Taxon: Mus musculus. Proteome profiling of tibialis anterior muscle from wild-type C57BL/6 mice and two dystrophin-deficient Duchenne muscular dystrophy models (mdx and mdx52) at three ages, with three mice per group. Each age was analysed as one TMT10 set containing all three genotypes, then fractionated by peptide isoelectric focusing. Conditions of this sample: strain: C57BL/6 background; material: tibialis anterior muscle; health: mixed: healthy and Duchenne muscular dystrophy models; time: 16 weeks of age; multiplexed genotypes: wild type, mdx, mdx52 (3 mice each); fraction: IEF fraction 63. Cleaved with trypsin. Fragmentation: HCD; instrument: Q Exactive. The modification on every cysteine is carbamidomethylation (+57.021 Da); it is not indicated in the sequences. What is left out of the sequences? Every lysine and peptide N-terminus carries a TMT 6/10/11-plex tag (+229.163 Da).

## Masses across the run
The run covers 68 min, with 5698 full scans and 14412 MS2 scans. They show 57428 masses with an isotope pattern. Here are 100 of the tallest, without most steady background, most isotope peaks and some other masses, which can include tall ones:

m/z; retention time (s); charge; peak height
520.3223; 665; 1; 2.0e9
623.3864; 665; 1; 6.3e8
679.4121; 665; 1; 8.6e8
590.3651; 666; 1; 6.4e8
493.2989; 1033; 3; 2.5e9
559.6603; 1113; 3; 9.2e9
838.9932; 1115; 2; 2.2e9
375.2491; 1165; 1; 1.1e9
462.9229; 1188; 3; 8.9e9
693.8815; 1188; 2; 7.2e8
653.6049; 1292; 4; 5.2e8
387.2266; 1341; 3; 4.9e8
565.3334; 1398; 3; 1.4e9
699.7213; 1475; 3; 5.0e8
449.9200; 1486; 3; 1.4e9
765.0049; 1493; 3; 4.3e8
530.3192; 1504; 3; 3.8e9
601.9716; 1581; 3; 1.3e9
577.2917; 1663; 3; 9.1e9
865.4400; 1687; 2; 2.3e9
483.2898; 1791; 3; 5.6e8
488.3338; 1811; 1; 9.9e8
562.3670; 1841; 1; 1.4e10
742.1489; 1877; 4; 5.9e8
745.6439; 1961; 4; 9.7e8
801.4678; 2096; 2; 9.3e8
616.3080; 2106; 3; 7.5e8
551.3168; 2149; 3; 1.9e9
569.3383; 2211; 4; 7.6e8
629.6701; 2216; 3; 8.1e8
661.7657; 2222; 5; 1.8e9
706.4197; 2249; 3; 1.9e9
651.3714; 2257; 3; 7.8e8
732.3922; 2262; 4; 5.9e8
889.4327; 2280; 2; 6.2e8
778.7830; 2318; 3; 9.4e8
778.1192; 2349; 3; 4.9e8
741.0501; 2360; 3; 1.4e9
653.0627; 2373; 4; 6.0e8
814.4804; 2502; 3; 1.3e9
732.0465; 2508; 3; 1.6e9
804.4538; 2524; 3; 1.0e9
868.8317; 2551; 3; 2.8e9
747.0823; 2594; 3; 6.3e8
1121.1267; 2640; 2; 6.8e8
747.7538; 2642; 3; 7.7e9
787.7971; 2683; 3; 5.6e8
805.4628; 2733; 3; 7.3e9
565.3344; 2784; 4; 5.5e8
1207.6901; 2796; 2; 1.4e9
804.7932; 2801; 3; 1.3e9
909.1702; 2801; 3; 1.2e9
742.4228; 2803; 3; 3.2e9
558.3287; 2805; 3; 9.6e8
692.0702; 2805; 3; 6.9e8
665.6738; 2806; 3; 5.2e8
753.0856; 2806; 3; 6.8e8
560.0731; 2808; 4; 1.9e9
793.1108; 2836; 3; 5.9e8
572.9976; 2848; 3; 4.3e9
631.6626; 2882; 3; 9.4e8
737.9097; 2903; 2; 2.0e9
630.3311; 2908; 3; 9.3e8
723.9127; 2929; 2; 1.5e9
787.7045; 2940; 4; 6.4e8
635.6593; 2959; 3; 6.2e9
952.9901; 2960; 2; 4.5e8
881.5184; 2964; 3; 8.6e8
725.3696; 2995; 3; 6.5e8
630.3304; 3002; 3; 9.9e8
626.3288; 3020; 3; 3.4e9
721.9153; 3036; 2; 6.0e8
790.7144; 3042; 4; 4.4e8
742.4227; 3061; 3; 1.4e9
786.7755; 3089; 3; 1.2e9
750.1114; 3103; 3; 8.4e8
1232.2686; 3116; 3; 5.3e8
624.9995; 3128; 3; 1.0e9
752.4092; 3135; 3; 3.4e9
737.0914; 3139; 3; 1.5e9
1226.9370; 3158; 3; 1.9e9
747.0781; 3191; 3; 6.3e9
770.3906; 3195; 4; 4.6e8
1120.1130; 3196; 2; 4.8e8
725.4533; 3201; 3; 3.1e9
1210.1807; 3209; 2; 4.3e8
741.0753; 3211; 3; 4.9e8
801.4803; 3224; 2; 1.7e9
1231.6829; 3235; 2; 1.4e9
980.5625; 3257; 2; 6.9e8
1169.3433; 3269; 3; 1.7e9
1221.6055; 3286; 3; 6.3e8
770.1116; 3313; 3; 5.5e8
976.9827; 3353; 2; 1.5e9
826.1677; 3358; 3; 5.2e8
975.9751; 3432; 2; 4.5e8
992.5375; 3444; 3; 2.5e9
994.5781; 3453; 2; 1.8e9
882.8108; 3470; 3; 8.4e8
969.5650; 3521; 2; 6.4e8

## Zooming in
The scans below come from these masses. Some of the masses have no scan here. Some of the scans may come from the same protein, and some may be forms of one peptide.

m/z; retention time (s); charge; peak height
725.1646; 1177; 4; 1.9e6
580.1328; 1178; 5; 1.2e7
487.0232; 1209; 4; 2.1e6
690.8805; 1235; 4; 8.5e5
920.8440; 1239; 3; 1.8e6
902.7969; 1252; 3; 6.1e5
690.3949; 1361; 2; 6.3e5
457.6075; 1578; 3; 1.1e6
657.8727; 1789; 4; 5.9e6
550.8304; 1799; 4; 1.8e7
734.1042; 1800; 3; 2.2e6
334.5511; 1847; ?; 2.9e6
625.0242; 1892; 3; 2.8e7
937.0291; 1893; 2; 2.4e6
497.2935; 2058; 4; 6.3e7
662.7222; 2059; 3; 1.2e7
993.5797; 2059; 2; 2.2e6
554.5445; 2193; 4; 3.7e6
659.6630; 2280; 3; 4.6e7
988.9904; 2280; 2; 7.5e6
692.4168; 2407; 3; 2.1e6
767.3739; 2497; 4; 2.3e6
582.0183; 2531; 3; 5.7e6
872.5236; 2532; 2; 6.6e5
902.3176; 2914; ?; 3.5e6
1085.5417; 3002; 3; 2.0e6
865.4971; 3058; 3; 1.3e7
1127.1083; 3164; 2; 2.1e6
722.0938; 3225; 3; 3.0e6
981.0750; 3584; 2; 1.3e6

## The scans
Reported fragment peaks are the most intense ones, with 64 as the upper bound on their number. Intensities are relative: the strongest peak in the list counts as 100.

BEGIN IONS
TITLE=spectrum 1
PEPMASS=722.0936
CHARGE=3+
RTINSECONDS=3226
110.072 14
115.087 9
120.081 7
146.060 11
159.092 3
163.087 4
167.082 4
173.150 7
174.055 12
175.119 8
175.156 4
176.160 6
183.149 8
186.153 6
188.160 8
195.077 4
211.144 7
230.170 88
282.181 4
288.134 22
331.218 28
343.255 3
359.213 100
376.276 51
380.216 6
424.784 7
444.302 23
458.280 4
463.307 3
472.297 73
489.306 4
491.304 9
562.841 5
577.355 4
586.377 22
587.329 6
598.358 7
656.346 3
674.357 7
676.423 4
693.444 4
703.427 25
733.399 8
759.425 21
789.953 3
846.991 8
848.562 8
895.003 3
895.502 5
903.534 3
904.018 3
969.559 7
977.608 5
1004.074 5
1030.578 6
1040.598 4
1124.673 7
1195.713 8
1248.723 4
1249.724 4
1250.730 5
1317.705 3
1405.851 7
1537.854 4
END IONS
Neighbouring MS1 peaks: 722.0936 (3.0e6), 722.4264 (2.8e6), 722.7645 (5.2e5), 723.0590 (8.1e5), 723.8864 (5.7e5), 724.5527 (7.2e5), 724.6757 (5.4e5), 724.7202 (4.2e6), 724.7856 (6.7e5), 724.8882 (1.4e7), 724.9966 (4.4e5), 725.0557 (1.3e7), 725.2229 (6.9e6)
Sequence: ELPW(kyn)PLAFEKDK (0.90)
Assignments: 359.213 b1 | 230.170 intact tag | 472.297 b2 | 376.276 y1 | 331.218 a1 | 703.427 y8++ | 444.302 a2 | 288.134 internal PW(kyn) | 759.425 b4 | 491.304 y2 | 183.149 internal LP-CO | 846.991 y10++ | 1195.713 y6 | 848.562 y3 | 424.784 y3++ | 1405.851 y8 | 1124.673 y5 | 120.081 imm(F) | 211.144 internal LP | 969.559 b6 | 598.358 y6++ | 977.608 y4 | 895.502 b11++ iso1 | 562.841 y5++ | 1040.598 b7 | 282.181 internal PLA | 489.306 y4++ | 789.953 y9-NH3++ | 159.092 imm(W) | 903.534 y11++ | 895.003 b11++

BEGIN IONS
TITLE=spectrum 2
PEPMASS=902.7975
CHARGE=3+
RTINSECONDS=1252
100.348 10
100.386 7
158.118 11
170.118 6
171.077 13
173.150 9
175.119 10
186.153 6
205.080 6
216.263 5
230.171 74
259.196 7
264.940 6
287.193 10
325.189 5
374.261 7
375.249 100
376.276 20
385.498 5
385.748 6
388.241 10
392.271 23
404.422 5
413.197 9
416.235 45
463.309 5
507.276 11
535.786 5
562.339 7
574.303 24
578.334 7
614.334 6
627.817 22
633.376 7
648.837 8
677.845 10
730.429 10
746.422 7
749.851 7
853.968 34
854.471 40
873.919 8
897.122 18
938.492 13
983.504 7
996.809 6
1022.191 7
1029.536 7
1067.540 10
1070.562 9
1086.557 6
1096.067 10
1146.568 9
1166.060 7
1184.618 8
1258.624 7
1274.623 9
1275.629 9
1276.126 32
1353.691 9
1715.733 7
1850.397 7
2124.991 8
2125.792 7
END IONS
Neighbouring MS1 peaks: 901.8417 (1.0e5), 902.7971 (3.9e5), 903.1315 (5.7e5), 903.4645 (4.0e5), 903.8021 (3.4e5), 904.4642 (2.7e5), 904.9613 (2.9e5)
Sequence: GETGPAGRP(ox)GEVGPP(ox)GP(ox)P(ox)GP(ox)AGEK (0.30); or GETGPAGRP(ox)GEVGP(ox)P(ox)GP(ox)P(ox)GPAGEK (0.20); or GETGPAGRP(ox)GEVGP(ox)P(ox)GPP(ox)GP(ox)AGEK (0.20)
These differ only in where the modification sits.
Assignments (best match): 230.171 intact tag | 416.235 b2 | 574.303 b4 | 627.817 b11++ | 376.276 y1 | 897.122 p-NH3+++ | 938.492 b8-NH3 | 287.193 b1 | 388.241 a2 | 1353.691 b12 | 648.837 y11++ | 746.422 y5 | 1166.060 b23++ | 633.376 y4 | 1029.536 y8 | 259.196 a1 | 562.339 y3 | 1086.557 y9

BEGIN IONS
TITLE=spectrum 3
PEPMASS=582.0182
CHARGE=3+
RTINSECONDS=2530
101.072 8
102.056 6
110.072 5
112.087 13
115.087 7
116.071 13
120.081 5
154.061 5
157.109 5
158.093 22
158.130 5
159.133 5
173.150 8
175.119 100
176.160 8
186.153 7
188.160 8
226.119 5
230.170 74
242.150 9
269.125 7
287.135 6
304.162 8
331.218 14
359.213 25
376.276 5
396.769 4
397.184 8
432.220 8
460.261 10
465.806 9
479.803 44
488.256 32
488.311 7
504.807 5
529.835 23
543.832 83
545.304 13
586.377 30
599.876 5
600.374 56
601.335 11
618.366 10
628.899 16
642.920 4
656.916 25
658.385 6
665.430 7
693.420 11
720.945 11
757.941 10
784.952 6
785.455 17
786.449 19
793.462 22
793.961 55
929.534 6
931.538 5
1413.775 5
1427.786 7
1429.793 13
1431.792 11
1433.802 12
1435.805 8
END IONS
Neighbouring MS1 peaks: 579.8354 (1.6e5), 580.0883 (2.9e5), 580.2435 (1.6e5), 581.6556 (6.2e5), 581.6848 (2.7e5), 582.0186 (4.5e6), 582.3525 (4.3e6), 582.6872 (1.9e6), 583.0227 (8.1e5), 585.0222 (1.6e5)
Sequence: EELKQILQER (0.99)
Assignments: 175.119 y1 | 543.832 b5++ | 230.170 intact tag | 600.374 b6++ | 479.803 b4++ | 488.256 b2 | 656.916 b7++ | 359.213 b1 | 158.093 y1-NH3 | 786.449 y6 | 628.899 y8++ | 331.218 a1 | 545.304 y4 | 112.087 imm(R-NH3) | 693.420 y9++ | 720.945 b8++ | 601.335 b3 | 460.261 a2 | 242.150 internal QI | 304.162 y2 | 432.220 y3 | 101.072 imm(Q) | 658.385 y5 | 287.135 y2-NH3 | 102.056 imm(E) | 157.109 y1-H2O

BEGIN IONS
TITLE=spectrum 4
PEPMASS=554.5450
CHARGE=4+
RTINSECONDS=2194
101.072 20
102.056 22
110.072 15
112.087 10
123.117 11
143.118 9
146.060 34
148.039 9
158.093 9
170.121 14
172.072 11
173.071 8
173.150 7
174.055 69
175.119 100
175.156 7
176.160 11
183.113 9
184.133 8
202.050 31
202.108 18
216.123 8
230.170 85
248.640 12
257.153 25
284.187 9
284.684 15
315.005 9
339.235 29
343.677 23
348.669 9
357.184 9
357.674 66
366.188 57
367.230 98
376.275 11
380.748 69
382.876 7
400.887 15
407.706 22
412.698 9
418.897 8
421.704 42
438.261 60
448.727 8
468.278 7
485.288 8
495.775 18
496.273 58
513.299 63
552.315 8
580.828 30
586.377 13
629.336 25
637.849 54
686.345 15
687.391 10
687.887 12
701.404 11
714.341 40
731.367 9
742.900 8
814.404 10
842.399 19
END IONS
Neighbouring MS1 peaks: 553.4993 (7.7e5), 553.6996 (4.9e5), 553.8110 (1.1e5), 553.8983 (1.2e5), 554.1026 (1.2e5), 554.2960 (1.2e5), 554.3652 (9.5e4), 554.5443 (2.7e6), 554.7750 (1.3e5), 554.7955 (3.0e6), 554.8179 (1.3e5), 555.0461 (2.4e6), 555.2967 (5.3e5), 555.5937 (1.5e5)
Sequence: HEW(diox)QVNGLDDIKDR (0.90)
Assignments: 175.119 y1 | 367.230 b1 | 230.170 intact tag | 380.748 y4++ | 357.674 b3++ | 438.261 y5++ | 496.273 b2 | 637.849 y9++ | 421.704 b4++ | 714.341 b3 | 580.828 y8++ | 339.235 a1 | 629.336 y9-NH3++ | 102.056 imm(E) | 101.072 imm(Q) | 842.399 b4 | 495.775 y6++ | 686.345 a3 | 110.072 imm(H) | 586.377 internal DIK | 248.640 b2++ | 172.072 internal NG | 701.404 internal DDIK | 814.404 a4 | 112.087 imm(R-NH3) | 412.698 b4-H2O++ | 348.669 b3-H2O++ | 158.093 y1-NH3 | 742.900 y11-NH3++ | 552.315 y7++ | 468.278 a2

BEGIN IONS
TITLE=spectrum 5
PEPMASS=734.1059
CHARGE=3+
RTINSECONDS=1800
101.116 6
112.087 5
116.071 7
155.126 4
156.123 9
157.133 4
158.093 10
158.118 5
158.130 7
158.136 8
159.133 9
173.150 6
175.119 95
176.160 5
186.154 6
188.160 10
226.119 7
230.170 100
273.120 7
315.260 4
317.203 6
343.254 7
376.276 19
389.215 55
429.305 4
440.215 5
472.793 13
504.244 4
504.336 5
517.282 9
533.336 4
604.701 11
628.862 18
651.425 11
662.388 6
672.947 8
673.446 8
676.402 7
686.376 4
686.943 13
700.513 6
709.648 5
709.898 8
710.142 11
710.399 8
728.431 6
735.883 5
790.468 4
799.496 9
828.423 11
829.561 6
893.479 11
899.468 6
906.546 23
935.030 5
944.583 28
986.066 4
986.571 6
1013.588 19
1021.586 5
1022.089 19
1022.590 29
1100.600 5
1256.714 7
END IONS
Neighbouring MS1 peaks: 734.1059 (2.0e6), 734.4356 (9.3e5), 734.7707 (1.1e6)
Sequence: LKEDKAPQVDVDR (0.99)
Assignments: 230.170 intact tag | 175.119 y1 | 389.215 y3 | 944.583 b4 | 906.546 b10++ | 1013.588 b12++ | 628.862 y9++ | 472.793 b4++ | 686.943 b6++ | 651.425 b5++ | 828.423 y7 | 158.093 y1-NH3 | 799.496 b8++ | 343.254 b1 | 226.119 internal PQ | 1256.714 y9 | 273.120 y2-NH3 | 829.561 b3 | 700.513 b2 | 899.468 y8 | 728.431 p-NH3+++ | 112.087 imm(R-NH3) | 440.215 internal PQVD | 315.260 a1 | 429.305 internal KA | 686.376 y10++ | 504.244 y4

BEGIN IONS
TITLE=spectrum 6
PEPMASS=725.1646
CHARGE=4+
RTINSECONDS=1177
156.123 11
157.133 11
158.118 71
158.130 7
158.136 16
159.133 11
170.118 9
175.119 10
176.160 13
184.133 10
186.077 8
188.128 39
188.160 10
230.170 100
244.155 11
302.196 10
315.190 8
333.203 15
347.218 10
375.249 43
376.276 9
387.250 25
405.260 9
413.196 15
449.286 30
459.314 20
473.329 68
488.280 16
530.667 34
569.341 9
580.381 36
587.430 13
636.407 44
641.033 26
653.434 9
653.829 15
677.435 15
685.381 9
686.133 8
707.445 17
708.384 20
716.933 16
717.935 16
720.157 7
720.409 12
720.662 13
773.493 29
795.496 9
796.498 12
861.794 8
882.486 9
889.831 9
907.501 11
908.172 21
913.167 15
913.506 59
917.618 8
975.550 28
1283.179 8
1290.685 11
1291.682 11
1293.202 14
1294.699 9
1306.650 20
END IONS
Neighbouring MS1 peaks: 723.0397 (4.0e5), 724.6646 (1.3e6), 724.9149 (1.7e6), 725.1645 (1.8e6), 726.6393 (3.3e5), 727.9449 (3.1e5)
Sequence: KADSDSEDKGEESKPK at M+2 (0.85)
Assignments: 230.170 intact tag | 473.329 y2 | 530.667 y8+++ | 773.493 b3 | 975.550 b5 | 641.033 y11+++ | 387.250 b3++ | 708.384 y13+++ | 1306.650 b8 | 459.314 y4++ | 488.280 b5++ | 653.829 b8++ | 587.430 b1 | 720.662 p-NH3++++ iso1 | 720.409 p-NH3++++ | 795.496 y8++ | 376.276 y1 | 917.618 y4 | 720.157 p-H2O++++

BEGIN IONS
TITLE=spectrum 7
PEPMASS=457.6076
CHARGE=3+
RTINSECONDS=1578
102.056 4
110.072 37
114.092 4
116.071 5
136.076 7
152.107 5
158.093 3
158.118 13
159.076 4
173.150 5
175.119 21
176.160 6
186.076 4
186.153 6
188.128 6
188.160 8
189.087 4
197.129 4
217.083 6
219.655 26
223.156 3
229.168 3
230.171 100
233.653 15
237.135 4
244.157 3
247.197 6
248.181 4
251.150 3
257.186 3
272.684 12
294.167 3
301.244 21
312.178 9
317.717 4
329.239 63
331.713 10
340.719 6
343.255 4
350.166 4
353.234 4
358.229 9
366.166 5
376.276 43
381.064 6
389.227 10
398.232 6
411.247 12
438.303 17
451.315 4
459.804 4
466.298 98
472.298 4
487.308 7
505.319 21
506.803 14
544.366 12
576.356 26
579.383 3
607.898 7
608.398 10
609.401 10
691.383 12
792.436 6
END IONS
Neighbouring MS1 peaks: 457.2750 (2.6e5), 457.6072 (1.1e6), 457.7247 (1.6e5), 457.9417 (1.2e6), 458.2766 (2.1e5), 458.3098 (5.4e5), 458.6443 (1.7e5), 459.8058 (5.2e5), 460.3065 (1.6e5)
Sequence: VHLTDAEK (0.99)
Assignments: 230.171 intact tag | 466.298 b2 | 329.239 b1 | 376.276 y1 | 110.072 imm(H) | 576.356 y3 | 505.319 y2 | 301.244 a1 | 438.303 a2 | 233.653 b2++ | 691.383 y4 | 331.713 b4-H2O++ | 389.227 b5-H2O++ | 487.308 y2-H2O | 398.232 b5++ | 340.719 b4++ | 217.083 internal TD | 792.436 y5 | 102.056 imm(E) | 189.087 internal TD-CO | 251.150 internal HL | 579.383 b3 | 223.156 internal HL-CO | 244.157 y2-H2O++

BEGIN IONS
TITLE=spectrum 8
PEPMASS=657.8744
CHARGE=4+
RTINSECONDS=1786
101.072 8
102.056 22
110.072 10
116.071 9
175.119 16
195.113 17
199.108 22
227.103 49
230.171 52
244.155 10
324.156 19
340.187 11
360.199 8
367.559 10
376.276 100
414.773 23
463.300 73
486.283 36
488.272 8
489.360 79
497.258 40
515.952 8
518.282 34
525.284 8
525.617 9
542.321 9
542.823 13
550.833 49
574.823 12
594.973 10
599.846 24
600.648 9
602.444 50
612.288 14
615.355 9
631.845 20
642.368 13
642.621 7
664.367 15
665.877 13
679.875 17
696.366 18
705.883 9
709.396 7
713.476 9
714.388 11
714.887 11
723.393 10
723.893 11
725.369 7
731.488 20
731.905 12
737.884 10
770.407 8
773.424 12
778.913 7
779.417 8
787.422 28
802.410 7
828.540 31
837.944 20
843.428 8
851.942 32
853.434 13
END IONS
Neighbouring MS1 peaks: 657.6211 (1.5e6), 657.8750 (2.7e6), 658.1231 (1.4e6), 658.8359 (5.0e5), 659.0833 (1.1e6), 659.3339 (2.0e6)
Sequence: RKNQDEESQEPPELLK at M+1 (0.99)
Assignments: 376.276 y1 | 489.360 y2 | 463.300 y6++ | 230.171 intact tag | 602.444 y3 | 227.103 internal EP | 550.833 b5++ | 851.942 b10++ | 828.540 y5 | 787.422 b9++ | 414.773 y5++ | 102.056 imm(E) | 199.108 internal EP-CO | 731.488 y4 | 324.156 internal EPP | 195.113 internal PP | 679.875 b7++ | 542.823 b5-NH3++ iso1 | 340.187 internal PEL | 714.887 b8-H2O++ iso1 | 714.388 b8-H2O++ | 723.893 b8++ iso1 | 367.559 b5+++ | 723.393 b8++ | 713.476 y4-H2O | 615.355 b6++ | 542.321 b5-NH3++ | 600.648 b11+++ | 525.617 b9+++ iso1 | 843.428 b10-NH3++ | 779.417 b9-NH3++ iso1 | 101.072 imm(Q) | 525.284 b9+++ | 778.913 b9-NH3++

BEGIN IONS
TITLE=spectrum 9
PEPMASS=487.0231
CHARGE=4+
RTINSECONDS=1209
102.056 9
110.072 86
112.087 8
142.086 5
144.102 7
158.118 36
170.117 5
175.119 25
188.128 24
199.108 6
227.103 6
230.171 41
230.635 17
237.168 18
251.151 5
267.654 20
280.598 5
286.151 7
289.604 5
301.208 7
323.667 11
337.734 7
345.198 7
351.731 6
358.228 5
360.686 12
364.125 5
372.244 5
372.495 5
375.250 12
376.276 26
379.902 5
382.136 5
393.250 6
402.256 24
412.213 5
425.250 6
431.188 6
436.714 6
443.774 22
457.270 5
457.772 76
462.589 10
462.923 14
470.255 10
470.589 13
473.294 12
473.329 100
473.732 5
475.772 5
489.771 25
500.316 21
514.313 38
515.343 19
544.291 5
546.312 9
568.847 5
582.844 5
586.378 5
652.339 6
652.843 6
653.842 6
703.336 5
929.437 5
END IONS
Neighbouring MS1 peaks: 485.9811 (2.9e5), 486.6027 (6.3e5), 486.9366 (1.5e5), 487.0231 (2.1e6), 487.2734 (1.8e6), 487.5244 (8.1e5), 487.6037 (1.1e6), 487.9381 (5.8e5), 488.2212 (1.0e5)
Sequence: N(deam)KM(ox)EIHEDPK (0.99)
Assignments: 473.329 y2 | 110.072 imm(H) | 230.171 intact tag | 376.276 y1 | 489.771 b4++ | 237.168 y2++ | 102.056 imm(E) | 546.312 b5++ | 345.198 b1 | 351.731 b2++ | 425.250 b3++ | 382.136 internal HED | 364.125 internal HED-H2O

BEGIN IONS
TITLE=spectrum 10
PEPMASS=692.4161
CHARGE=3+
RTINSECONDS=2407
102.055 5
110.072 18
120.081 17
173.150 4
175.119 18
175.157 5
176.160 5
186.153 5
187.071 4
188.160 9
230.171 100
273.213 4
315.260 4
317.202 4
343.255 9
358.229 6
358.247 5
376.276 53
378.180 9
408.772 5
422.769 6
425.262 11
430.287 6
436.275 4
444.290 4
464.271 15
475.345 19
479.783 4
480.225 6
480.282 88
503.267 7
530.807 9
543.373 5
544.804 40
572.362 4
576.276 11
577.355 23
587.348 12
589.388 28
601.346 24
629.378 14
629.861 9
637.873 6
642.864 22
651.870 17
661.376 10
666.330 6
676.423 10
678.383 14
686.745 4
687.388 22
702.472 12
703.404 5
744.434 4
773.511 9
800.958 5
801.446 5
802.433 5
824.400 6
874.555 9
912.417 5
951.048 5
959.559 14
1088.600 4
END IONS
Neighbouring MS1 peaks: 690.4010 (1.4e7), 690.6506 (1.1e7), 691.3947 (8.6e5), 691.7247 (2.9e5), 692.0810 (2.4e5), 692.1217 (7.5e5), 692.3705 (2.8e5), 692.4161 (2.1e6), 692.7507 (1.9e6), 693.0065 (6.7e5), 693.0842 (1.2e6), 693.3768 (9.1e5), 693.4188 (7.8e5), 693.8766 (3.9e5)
Sequence: QKEDELTALNVK (0.99)
Assignments: 230.171 intact tag | 480.282 b4++ | 376.276 y1 | 544.804 b5++ | 589.388 y3 | 601.346 b6++ | 687.388 b8++ | 642.864 b7-H2O++ | 475.345 y2 | 651.870 b7++ | 959.559 b4 | 678.383 b8-H2O++ | 702.472 y4 | 874.555 y6 | 773.511 y5 | 358.229 b1 | 422.769 b3++ | 358.247 b2++ | 102.055 imm(E) | 800.958 b10++ | 686.745 p-NH3+++ | 572.362 y3-NH3 | 1088.600 b5

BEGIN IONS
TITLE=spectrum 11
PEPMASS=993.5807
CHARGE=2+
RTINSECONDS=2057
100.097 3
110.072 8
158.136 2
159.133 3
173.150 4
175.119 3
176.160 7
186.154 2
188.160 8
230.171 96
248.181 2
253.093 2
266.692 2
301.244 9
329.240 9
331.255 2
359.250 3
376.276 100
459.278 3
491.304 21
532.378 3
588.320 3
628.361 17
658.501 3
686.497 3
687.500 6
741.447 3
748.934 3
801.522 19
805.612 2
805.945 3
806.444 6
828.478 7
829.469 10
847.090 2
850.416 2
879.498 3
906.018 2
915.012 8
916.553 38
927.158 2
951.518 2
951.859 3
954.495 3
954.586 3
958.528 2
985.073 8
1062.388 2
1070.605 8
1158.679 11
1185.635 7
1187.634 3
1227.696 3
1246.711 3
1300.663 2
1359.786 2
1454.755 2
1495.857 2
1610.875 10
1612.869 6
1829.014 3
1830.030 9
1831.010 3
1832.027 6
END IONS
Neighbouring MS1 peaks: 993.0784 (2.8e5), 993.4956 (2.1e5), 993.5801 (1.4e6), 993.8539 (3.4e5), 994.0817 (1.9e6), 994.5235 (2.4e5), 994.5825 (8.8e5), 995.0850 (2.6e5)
Sequence: VKDDIESLHDK (0.99)
Assignments: 376.276 y1 | 230.171 intact tag | 916.553 b4 | 491.304 y2 | 801.522 b3 | 628.361 y3 | 1158.679 b6 | 1610.875 b10 | 829.469 y10++ | 329.240 b1 | 301.244 a1 | 1070.605 y7 | 110.072 imm(H) | 985.073 p-NH3++ | 828.478 y5 | 1185.635 y8 | 806.444 b10++ iso1 | 741.447 y4 | 686.497 b2 | 658.501 a2 | 805.945 b10++ | 359.250 y1-NH3 | 1227.696 b7-H2O | 588.320 internal KDD | 1300.663 y9 | 1495.857 b9 | 253.093 internal HD

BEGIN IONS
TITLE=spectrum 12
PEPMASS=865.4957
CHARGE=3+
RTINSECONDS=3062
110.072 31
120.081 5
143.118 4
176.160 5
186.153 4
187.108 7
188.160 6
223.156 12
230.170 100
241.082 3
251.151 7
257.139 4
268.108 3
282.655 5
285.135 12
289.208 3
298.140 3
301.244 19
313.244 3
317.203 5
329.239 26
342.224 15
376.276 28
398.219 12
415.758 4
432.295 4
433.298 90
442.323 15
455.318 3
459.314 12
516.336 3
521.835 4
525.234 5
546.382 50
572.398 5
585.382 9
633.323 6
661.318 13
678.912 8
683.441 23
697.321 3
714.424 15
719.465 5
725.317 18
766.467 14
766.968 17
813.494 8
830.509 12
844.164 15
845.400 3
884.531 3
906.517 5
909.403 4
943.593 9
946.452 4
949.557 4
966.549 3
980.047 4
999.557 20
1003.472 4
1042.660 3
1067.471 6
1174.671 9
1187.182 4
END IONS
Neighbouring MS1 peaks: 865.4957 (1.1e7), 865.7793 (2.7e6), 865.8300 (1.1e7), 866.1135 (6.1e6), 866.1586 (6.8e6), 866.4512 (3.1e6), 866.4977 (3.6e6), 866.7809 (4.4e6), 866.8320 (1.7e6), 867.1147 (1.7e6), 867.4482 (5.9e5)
Sequence: VLE(me)EVADKPQTEFLM(ox)K (0.85)
Assignments: 230.170 intact tag | 376.276 y1 | 329.239 b1 | 999.557 b7 | 301.244 a1 | 844.164 p-CH4SO+++ | 442.323 b2 | 714.424 b4 | 459.314 y2-CH4SO | 585.382 b3 | 1174.671 y8-CH4SO | 813.494 b5 | 678.912 b8++ | 719.465 y4-CH4SO | 572.398 y3-CH4SO | 120.081 imm(F) | 906.517 b12++ | 949.557 y6-CH4SO | 980.047 b13++ | 884.531 b6

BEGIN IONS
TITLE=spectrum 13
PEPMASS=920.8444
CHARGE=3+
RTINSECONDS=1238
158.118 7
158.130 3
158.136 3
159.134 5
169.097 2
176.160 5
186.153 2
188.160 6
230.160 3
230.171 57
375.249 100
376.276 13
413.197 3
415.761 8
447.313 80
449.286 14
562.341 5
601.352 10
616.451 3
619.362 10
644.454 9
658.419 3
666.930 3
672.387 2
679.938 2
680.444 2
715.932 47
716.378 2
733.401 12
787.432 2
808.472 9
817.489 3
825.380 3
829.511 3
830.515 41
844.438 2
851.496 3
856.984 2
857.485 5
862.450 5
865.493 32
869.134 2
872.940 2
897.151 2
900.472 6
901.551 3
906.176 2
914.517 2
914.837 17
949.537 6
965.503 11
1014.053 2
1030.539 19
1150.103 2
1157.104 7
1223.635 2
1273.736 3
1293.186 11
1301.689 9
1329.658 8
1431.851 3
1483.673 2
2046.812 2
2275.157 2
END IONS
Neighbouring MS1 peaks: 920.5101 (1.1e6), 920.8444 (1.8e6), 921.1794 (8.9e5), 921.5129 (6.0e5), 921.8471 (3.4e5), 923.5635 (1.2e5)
Sequence: GKADAGKDANNPAENGDAK at M+1 (0.99)
Assignments: 447.313 y2 | 230.171 intact tag | 715.932 b8++ | 830.515 b4 | 865.493 b11++ | 1030.539 y8 | 914.837 p-NH3+++ | 376.276 y1 | 733.401 y5 | 965.503 y15++ | 601.352 y4-H2O | 619.362 y4 | 644.454 b2 | 808.472 b10++ | 1329.658 y11 | 415.761 b4++ | 1157.104 b17++ | 949.537 b13++ | 857.485 b11-NH3++ iso1 | 562.341 y3 | 862.450 y6 | 616.451 a2 | 658.419 b7++ | 901.551 b5 | 716.378 y5-NH3 | 856.984 b11-NH3++ | 169.097 internal PA | 1014.053 b14++ | 844.438 y6-H2O

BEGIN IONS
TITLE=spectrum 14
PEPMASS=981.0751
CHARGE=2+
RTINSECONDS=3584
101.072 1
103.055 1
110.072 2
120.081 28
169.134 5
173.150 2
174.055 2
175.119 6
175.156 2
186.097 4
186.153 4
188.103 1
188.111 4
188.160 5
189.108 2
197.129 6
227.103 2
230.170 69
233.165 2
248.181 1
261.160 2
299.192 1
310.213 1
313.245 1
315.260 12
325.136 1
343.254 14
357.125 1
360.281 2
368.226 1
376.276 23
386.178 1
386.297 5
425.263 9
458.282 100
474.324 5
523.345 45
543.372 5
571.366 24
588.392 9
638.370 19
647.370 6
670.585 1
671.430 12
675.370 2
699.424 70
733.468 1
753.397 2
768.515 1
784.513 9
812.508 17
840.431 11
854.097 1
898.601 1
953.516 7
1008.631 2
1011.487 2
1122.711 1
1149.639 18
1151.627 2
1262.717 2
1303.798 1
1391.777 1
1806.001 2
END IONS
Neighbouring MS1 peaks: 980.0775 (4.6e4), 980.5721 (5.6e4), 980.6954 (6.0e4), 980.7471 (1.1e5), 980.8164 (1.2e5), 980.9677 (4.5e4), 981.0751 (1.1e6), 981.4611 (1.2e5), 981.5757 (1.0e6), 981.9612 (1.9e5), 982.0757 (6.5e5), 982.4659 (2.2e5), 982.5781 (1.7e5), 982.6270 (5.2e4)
Sequence: LDIQLPVISDDFK (0.99)
Assignments: 458.282 b2 | 699.424 b4 | 230.170 intact tag | 523.345 y2 | 120.081 imm(F) | 571.366 b3 | 376.276 y1 | 638.370 y3 | 1149.639 y8 | 812.508 b5 | 343.254 b1 | 671.430 a4 | 315.260 a1 | 840.431 y5 | 784.513 a5 | 953.516 y6 | 197.129 internal PV | 543.372 a3 | 169.134 internal PV-CO | 1262.717 y9 | 1008.631 b7 | 753.397 y4 | 101.072 imm(Q) | 310.213 internal LPV

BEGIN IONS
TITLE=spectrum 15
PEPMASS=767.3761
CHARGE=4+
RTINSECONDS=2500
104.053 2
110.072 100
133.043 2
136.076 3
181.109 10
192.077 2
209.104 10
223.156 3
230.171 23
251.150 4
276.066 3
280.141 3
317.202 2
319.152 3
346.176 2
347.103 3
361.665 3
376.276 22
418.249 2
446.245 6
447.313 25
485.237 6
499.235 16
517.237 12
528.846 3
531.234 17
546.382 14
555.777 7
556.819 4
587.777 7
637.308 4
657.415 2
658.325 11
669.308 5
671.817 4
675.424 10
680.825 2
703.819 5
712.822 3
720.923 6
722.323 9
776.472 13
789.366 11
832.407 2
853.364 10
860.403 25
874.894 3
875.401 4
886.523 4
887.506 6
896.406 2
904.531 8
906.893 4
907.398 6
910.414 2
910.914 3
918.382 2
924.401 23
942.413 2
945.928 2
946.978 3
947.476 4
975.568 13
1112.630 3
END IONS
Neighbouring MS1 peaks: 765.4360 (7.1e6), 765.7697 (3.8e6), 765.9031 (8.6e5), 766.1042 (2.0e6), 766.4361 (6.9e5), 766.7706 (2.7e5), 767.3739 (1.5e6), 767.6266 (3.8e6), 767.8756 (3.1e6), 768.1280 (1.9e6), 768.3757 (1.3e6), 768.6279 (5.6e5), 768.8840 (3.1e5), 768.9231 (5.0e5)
Sequence: SEM(ox)EMAHLYSLCDAAHAQTEVAK (0.99)
Assignments: 110.072 imm(H) | 447.313 y2 | 860.403 b6-CH4SO | 230.171 intact tag | 924.401 b6 | 376.276 y1 | 531.234 b7++ | 546.382 y3 | 776.472 y5 | 975.568 y7 | 658.325 b4-CH4SO | 789.366 b5-CH4SO | 209.104 internal AH | 853.364 b5 | 675.424 y4 | 181.109 internal AH-CO | 722.323 b4 | 904.531 y6 | 587.777 b8++ | 887.506 y6-NH3 | 907.398 b13++ iso1 | 446.245 b2 | 703.819 b10-H2O++ | 669.308 b9++ | 906.893 b13++ | 251.150 internal HL | 556.819 y8++ | 886.523 y6-H2O | 947.476 y15++ iso1 | 347.103 internal CDA | 1112.630 y8 | 223.156 internal HL-CO | 280.141 internal AAH | 136.076 imm(Y) | 946.978 y15++ | 712.822 b10++ | 276.066 internal CD | 896.406 a6 | 418.249 a2 | 657.415 y4-H2O | 104.053 imm(M) | 133.043 imm(C(cam)) | 317.202 b1 | 942.413 b14++

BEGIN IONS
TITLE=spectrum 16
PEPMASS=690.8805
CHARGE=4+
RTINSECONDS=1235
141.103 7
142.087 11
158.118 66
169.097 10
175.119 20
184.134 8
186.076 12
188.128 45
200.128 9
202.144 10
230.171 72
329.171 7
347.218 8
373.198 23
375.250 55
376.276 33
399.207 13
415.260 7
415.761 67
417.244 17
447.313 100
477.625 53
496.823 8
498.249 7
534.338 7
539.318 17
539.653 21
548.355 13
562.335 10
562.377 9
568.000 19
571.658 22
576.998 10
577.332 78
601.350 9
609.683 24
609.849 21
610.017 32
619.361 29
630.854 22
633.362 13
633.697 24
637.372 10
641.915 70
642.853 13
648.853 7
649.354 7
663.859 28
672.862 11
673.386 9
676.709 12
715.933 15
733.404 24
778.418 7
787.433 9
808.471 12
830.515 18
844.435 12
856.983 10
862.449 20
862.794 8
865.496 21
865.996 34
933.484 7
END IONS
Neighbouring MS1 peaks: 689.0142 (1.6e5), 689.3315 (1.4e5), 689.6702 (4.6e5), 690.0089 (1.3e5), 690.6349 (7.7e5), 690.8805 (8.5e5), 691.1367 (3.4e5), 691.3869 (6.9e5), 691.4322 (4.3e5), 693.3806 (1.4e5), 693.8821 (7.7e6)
Sequence: GKADAGKDANN(deam)PAENGDAK (0.70); or GKADAGKDANNPAENGDAK at M+1 (0.10); or GKADAGKDAN(deam)NPAENGDAK (0.10)
Assignments (best match): 447.313 y2 | 230.171 intact tag | 415.761 b4++ | 477.625 b8+++ | 376.276 y1 | 610.017 b12+++ | 619.361 y4 | 733.404 y5 | 539.653 b10+++ iso1 | 862.449 y6 | 830.515 b4 | 539.318 b10+++ | 715.933 b8++ | 844.435 y6-H2O | 808.471 b10++ | 676.709 b14+++ | 856.983 b11-H2O++ | 601.350 y4-H2O | 933.484 y7

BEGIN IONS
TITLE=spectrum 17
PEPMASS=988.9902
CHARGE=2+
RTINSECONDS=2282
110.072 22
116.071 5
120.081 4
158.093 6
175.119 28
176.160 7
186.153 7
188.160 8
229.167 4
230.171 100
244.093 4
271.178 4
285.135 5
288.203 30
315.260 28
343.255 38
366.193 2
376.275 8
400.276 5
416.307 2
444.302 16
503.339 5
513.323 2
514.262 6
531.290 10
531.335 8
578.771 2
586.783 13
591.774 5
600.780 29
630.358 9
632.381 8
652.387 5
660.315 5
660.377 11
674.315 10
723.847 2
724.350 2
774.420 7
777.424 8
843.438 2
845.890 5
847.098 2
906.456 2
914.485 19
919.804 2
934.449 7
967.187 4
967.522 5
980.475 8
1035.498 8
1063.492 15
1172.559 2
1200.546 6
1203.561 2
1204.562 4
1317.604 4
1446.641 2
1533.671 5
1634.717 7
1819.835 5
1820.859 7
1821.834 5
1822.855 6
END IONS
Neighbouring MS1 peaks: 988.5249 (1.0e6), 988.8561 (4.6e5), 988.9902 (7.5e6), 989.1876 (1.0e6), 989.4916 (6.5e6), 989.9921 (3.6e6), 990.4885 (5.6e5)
Sequence: LTSENCEHFVNELR (0.99)
Assignments: 230.171 intact tag | 343.255 b1 | 288.203 y2 | 600.780 b8++ | 175.119 y1 | 315.260 a1 | 110.072 imm(H) | 914.485 y7 | 444.302 b2 | 1063.492 b7 | 660.377 b4 | 531.290 y4 | 674.315 b9++ | 630.358 y5 | 632.381 a4 | 777.424 y6 | 1035.498 a7 | 980.475 p-NH3++ | 531.335 b3 | 774.420 b5 | 934.449 b6 | 1634.717 y13 | 1200.546 b8 | 158.093 y1-NH3 | 514.262 y4-NH3 | 591.774 b8-H2O++ | 285.135 internal HF | 1533.671 y12 | 503.339 a3 | 1317.604 y10 | 244.093 internal EN | 120.081 imm(F) | 271.178 y2-NH3 | 1446.641 y11 | 513.323 b3-H2O | 1172.559 a8 | 906.456 a6 | 1203.561 y9 | 724.350 b10++ iso1 | 416.307 a2 | 723.847 b10++

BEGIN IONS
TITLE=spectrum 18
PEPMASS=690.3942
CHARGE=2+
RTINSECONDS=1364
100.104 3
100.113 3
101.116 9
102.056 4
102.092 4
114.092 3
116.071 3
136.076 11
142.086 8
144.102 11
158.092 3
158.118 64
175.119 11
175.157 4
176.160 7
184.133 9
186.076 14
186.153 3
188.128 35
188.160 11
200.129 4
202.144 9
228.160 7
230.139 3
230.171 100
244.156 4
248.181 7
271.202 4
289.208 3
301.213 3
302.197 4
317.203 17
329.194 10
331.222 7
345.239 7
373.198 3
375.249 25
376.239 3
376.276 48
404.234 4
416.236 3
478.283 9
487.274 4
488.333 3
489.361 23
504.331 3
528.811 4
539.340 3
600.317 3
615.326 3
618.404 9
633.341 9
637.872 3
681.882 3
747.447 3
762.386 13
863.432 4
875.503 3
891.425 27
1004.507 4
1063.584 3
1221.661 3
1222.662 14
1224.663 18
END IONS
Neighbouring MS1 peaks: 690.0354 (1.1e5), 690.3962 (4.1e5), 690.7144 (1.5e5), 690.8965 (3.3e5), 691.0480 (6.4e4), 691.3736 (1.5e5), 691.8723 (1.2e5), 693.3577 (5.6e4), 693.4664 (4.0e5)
Sequence: SSTQEEIK (0.99)
Assignments: 230.171 intact tag | 376.276 y1 | 891.425 b6 | 489.361 y2 | 317.203 b1 | 762.386 b5 | 618.404 y3 | 633.341 b4 | 102.056 imm(E) | 1004.507 b7 | 404.234 b2 | 863.432 a6 | 487.274 b3-H2O | 681.882 p-NH3++ | 289.208 a1 | 747.447 y4 | 1063.584 y7 | 875.503 y5 | 615.326 b4-H2O | 376.239 a2

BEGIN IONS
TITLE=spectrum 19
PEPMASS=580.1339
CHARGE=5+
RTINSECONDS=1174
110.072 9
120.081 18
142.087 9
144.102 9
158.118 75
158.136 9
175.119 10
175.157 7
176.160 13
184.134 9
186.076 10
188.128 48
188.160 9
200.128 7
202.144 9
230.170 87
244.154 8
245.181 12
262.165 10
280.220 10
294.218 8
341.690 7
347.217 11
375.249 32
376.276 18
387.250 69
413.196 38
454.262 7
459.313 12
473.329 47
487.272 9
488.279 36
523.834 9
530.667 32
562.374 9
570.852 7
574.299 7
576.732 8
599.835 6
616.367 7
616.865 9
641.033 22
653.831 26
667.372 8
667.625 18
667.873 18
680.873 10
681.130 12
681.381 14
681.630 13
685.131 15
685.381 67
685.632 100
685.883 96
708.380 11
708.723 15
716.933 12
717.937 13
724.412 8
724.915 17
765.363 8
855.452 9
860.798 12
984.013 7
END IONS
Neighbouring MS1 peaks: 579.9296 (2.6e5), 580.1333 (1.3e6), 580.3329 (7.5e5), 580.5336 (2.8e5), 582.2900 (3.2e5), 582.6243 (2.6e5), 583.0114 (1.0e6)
Sequence: KADSDSEDKGEESKPK at M+1 (0.99)
Assignments: 230.170 intact tag | 387.250 b3++ | 473.329 y2 | 488.279 b5++ | 530.667 y8+++ | 653.831 b8++ | 641.033 y11+++ | 376.276 y1 | 459.313 y4++ | 708.380 y13+++ | 523.834 y5++ | 616.865 y7++ | 294.218 b1++

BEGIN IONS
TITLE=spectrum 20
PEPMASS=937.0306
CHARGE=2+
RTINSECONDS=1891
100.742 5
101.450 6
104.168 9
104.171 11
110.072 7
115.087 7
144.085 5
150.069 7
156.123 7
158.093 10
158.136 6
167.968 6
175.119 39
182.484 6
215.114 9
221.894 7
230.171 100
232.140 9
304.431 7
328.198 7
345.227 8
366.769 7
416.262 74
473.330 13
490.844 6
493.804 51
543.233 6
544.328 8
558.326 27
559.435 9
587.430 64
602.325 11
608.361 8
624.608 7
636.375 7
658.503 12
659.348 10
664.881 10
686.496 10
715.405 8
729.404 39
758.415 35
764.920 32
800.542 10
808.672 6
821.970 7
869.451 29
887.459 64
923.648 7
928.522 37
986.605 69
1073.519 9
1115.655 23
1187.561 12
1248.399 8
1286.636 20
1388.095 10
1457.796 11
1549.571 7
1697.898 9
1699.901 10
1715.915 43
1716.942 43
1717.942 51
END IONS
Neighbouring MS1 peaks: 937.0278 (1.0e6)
Sequence: KVNADEVGGEALGR (0.99)
Assignments: 230.171 intact tag | 416.262 y4 | 986.605 b5 | 887.459 y9 | 587.430 b1 | 175.119 y1 | 729.404 b10++ | 928.522 p-NH3++ | 758.415 y8 | 764.920 b11++ | 869.451 y9-H2O | 1115.655 b6 | 1286.636 y13 | 658.503 a2 | 1187.561 y12 | 602.325 y6 | 1457.796 b10 | 664.881 b9++ | 686.496 b2 | 800.542 b3 | 158.093 y1-NH3 | 659.348 y7 | 232.140 y2 | 559.435 a1 | 1073.519 y11 | 215.114 y2-NH3 | 345.227 y3 | 328.198 y3-NH3 | 636.375 b8++

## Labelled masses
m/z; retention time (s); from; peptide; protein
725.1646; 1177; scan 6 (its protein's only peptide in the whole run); KADSDSEDKGEESKPK at M+2; Cbx1 (rests on one peptide)
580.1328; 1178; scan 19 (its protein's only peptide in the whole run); KADSDSEDKGEESKPK at M+1; Cbx1 (rests on one peptide)
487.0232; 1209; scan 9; N(deam)KM(ox)EIHEDPK; Mybpc2
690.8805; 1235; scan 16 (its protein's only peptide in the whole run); GKADAGKDANN(deam)PAENGDAK (modification uncertain); Hmgn2 (rests on one peptide)
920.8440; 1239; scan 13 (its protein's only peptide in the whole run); GKADAGKDANNPAENGDAK at M+1; Hmgn2 (rests on one peptide)
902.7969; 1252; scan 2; GETGPAGRP(ox)GEVGPP(ox)GP(ox)P(ox)GP(ox)AGEK (only a guess); Col1a1, if the peptide is right
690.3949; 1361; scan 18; SSTQEEIK; Cfl2
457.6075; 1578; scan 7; VHLTDAEK; Hbbt1 (or a close relative)
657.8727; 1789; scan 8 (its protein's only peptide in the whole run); RKNQDEESQEPPELLK at M+1; Abcf1 (rests on one peptide)
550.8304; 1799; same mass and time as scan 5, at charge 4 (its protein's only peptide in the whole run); LKEDKAPQVDVDR; F13a1 (rests on one peptide)
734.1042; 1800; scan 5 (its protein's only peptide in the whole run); LKEDKAPQVDVDR; F13a1 (rests on one peptide)
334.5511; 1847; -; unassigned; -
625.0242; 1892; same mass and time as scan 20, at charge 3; KVNADEVGGEALGR; Hbbt1
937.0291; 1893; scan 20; KVNADEVGGEALGR; Hbbt1
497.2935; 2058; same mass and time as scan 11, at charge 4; VKDDIESLHDK; Dync1h1
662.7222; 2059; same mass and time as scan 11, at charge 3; VKDDIESLHDK; Dync1h1
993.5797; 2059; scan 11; VKDDIESLHDK; Dync1h1
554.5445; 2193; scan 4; HEW(diox)QVNGLDDIKDR; Cfl2
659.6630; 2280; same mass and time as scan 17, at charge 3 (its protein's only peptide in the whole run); LTSENCEHFVNELR; Plaat3 (rests on one peptide)
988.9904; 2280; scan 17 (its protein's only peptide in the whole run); LTSENCEHFVNELR; Plaat3 (rests on one peptide)
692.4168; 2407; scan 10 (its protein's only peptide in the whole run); QKEDELTALNVK; Med12 (rests on one peptide)
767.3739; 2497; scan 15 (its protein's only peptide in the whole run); SEM(ox)EMAHLYSLCDAAHAQTEVAK; Tomm70 (rests on one peptide)
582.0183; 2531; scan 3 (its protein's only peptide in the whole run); EELKQILQER; Rilp (rests on one peptide)
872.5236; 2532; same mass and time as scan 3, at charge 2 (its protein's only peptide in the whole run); EELKQILQER; Rilp (rests on one peptide)
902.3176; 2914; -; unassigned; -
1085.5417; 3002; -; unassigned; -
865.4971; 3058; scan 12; VLE(me)EVADKPQTEFLM(ox)K; Trim72
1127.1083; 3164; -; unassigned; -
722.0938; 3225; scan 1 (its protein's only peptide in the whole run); ELPW(kyn)PLAFEKDK; Dpp3 (rests on one peptide)
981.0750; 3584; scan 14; LDIQLPVISDDFK; Trim72

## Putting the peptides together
- Scans 4 and 18: 2 peptides of Cofilin-2 (Cfl2, P45591). These scans cover residues 23-30 and 133-146 of its 166 residues.
- Scans 7 and 20: 2 peptides of Beta-globin (Hbbt1, A8DUK2). These scans cover residues 2-9 and 18-31 of its 151 residues. 1 of the peptides could also come from a close relative.
- Scans 12 and 14: 2 peptides of Tripartite motif-containing protein 72 (Trim72, Q1XH17). These scans cover residues 225-240 and 261-273 of its 477 residues.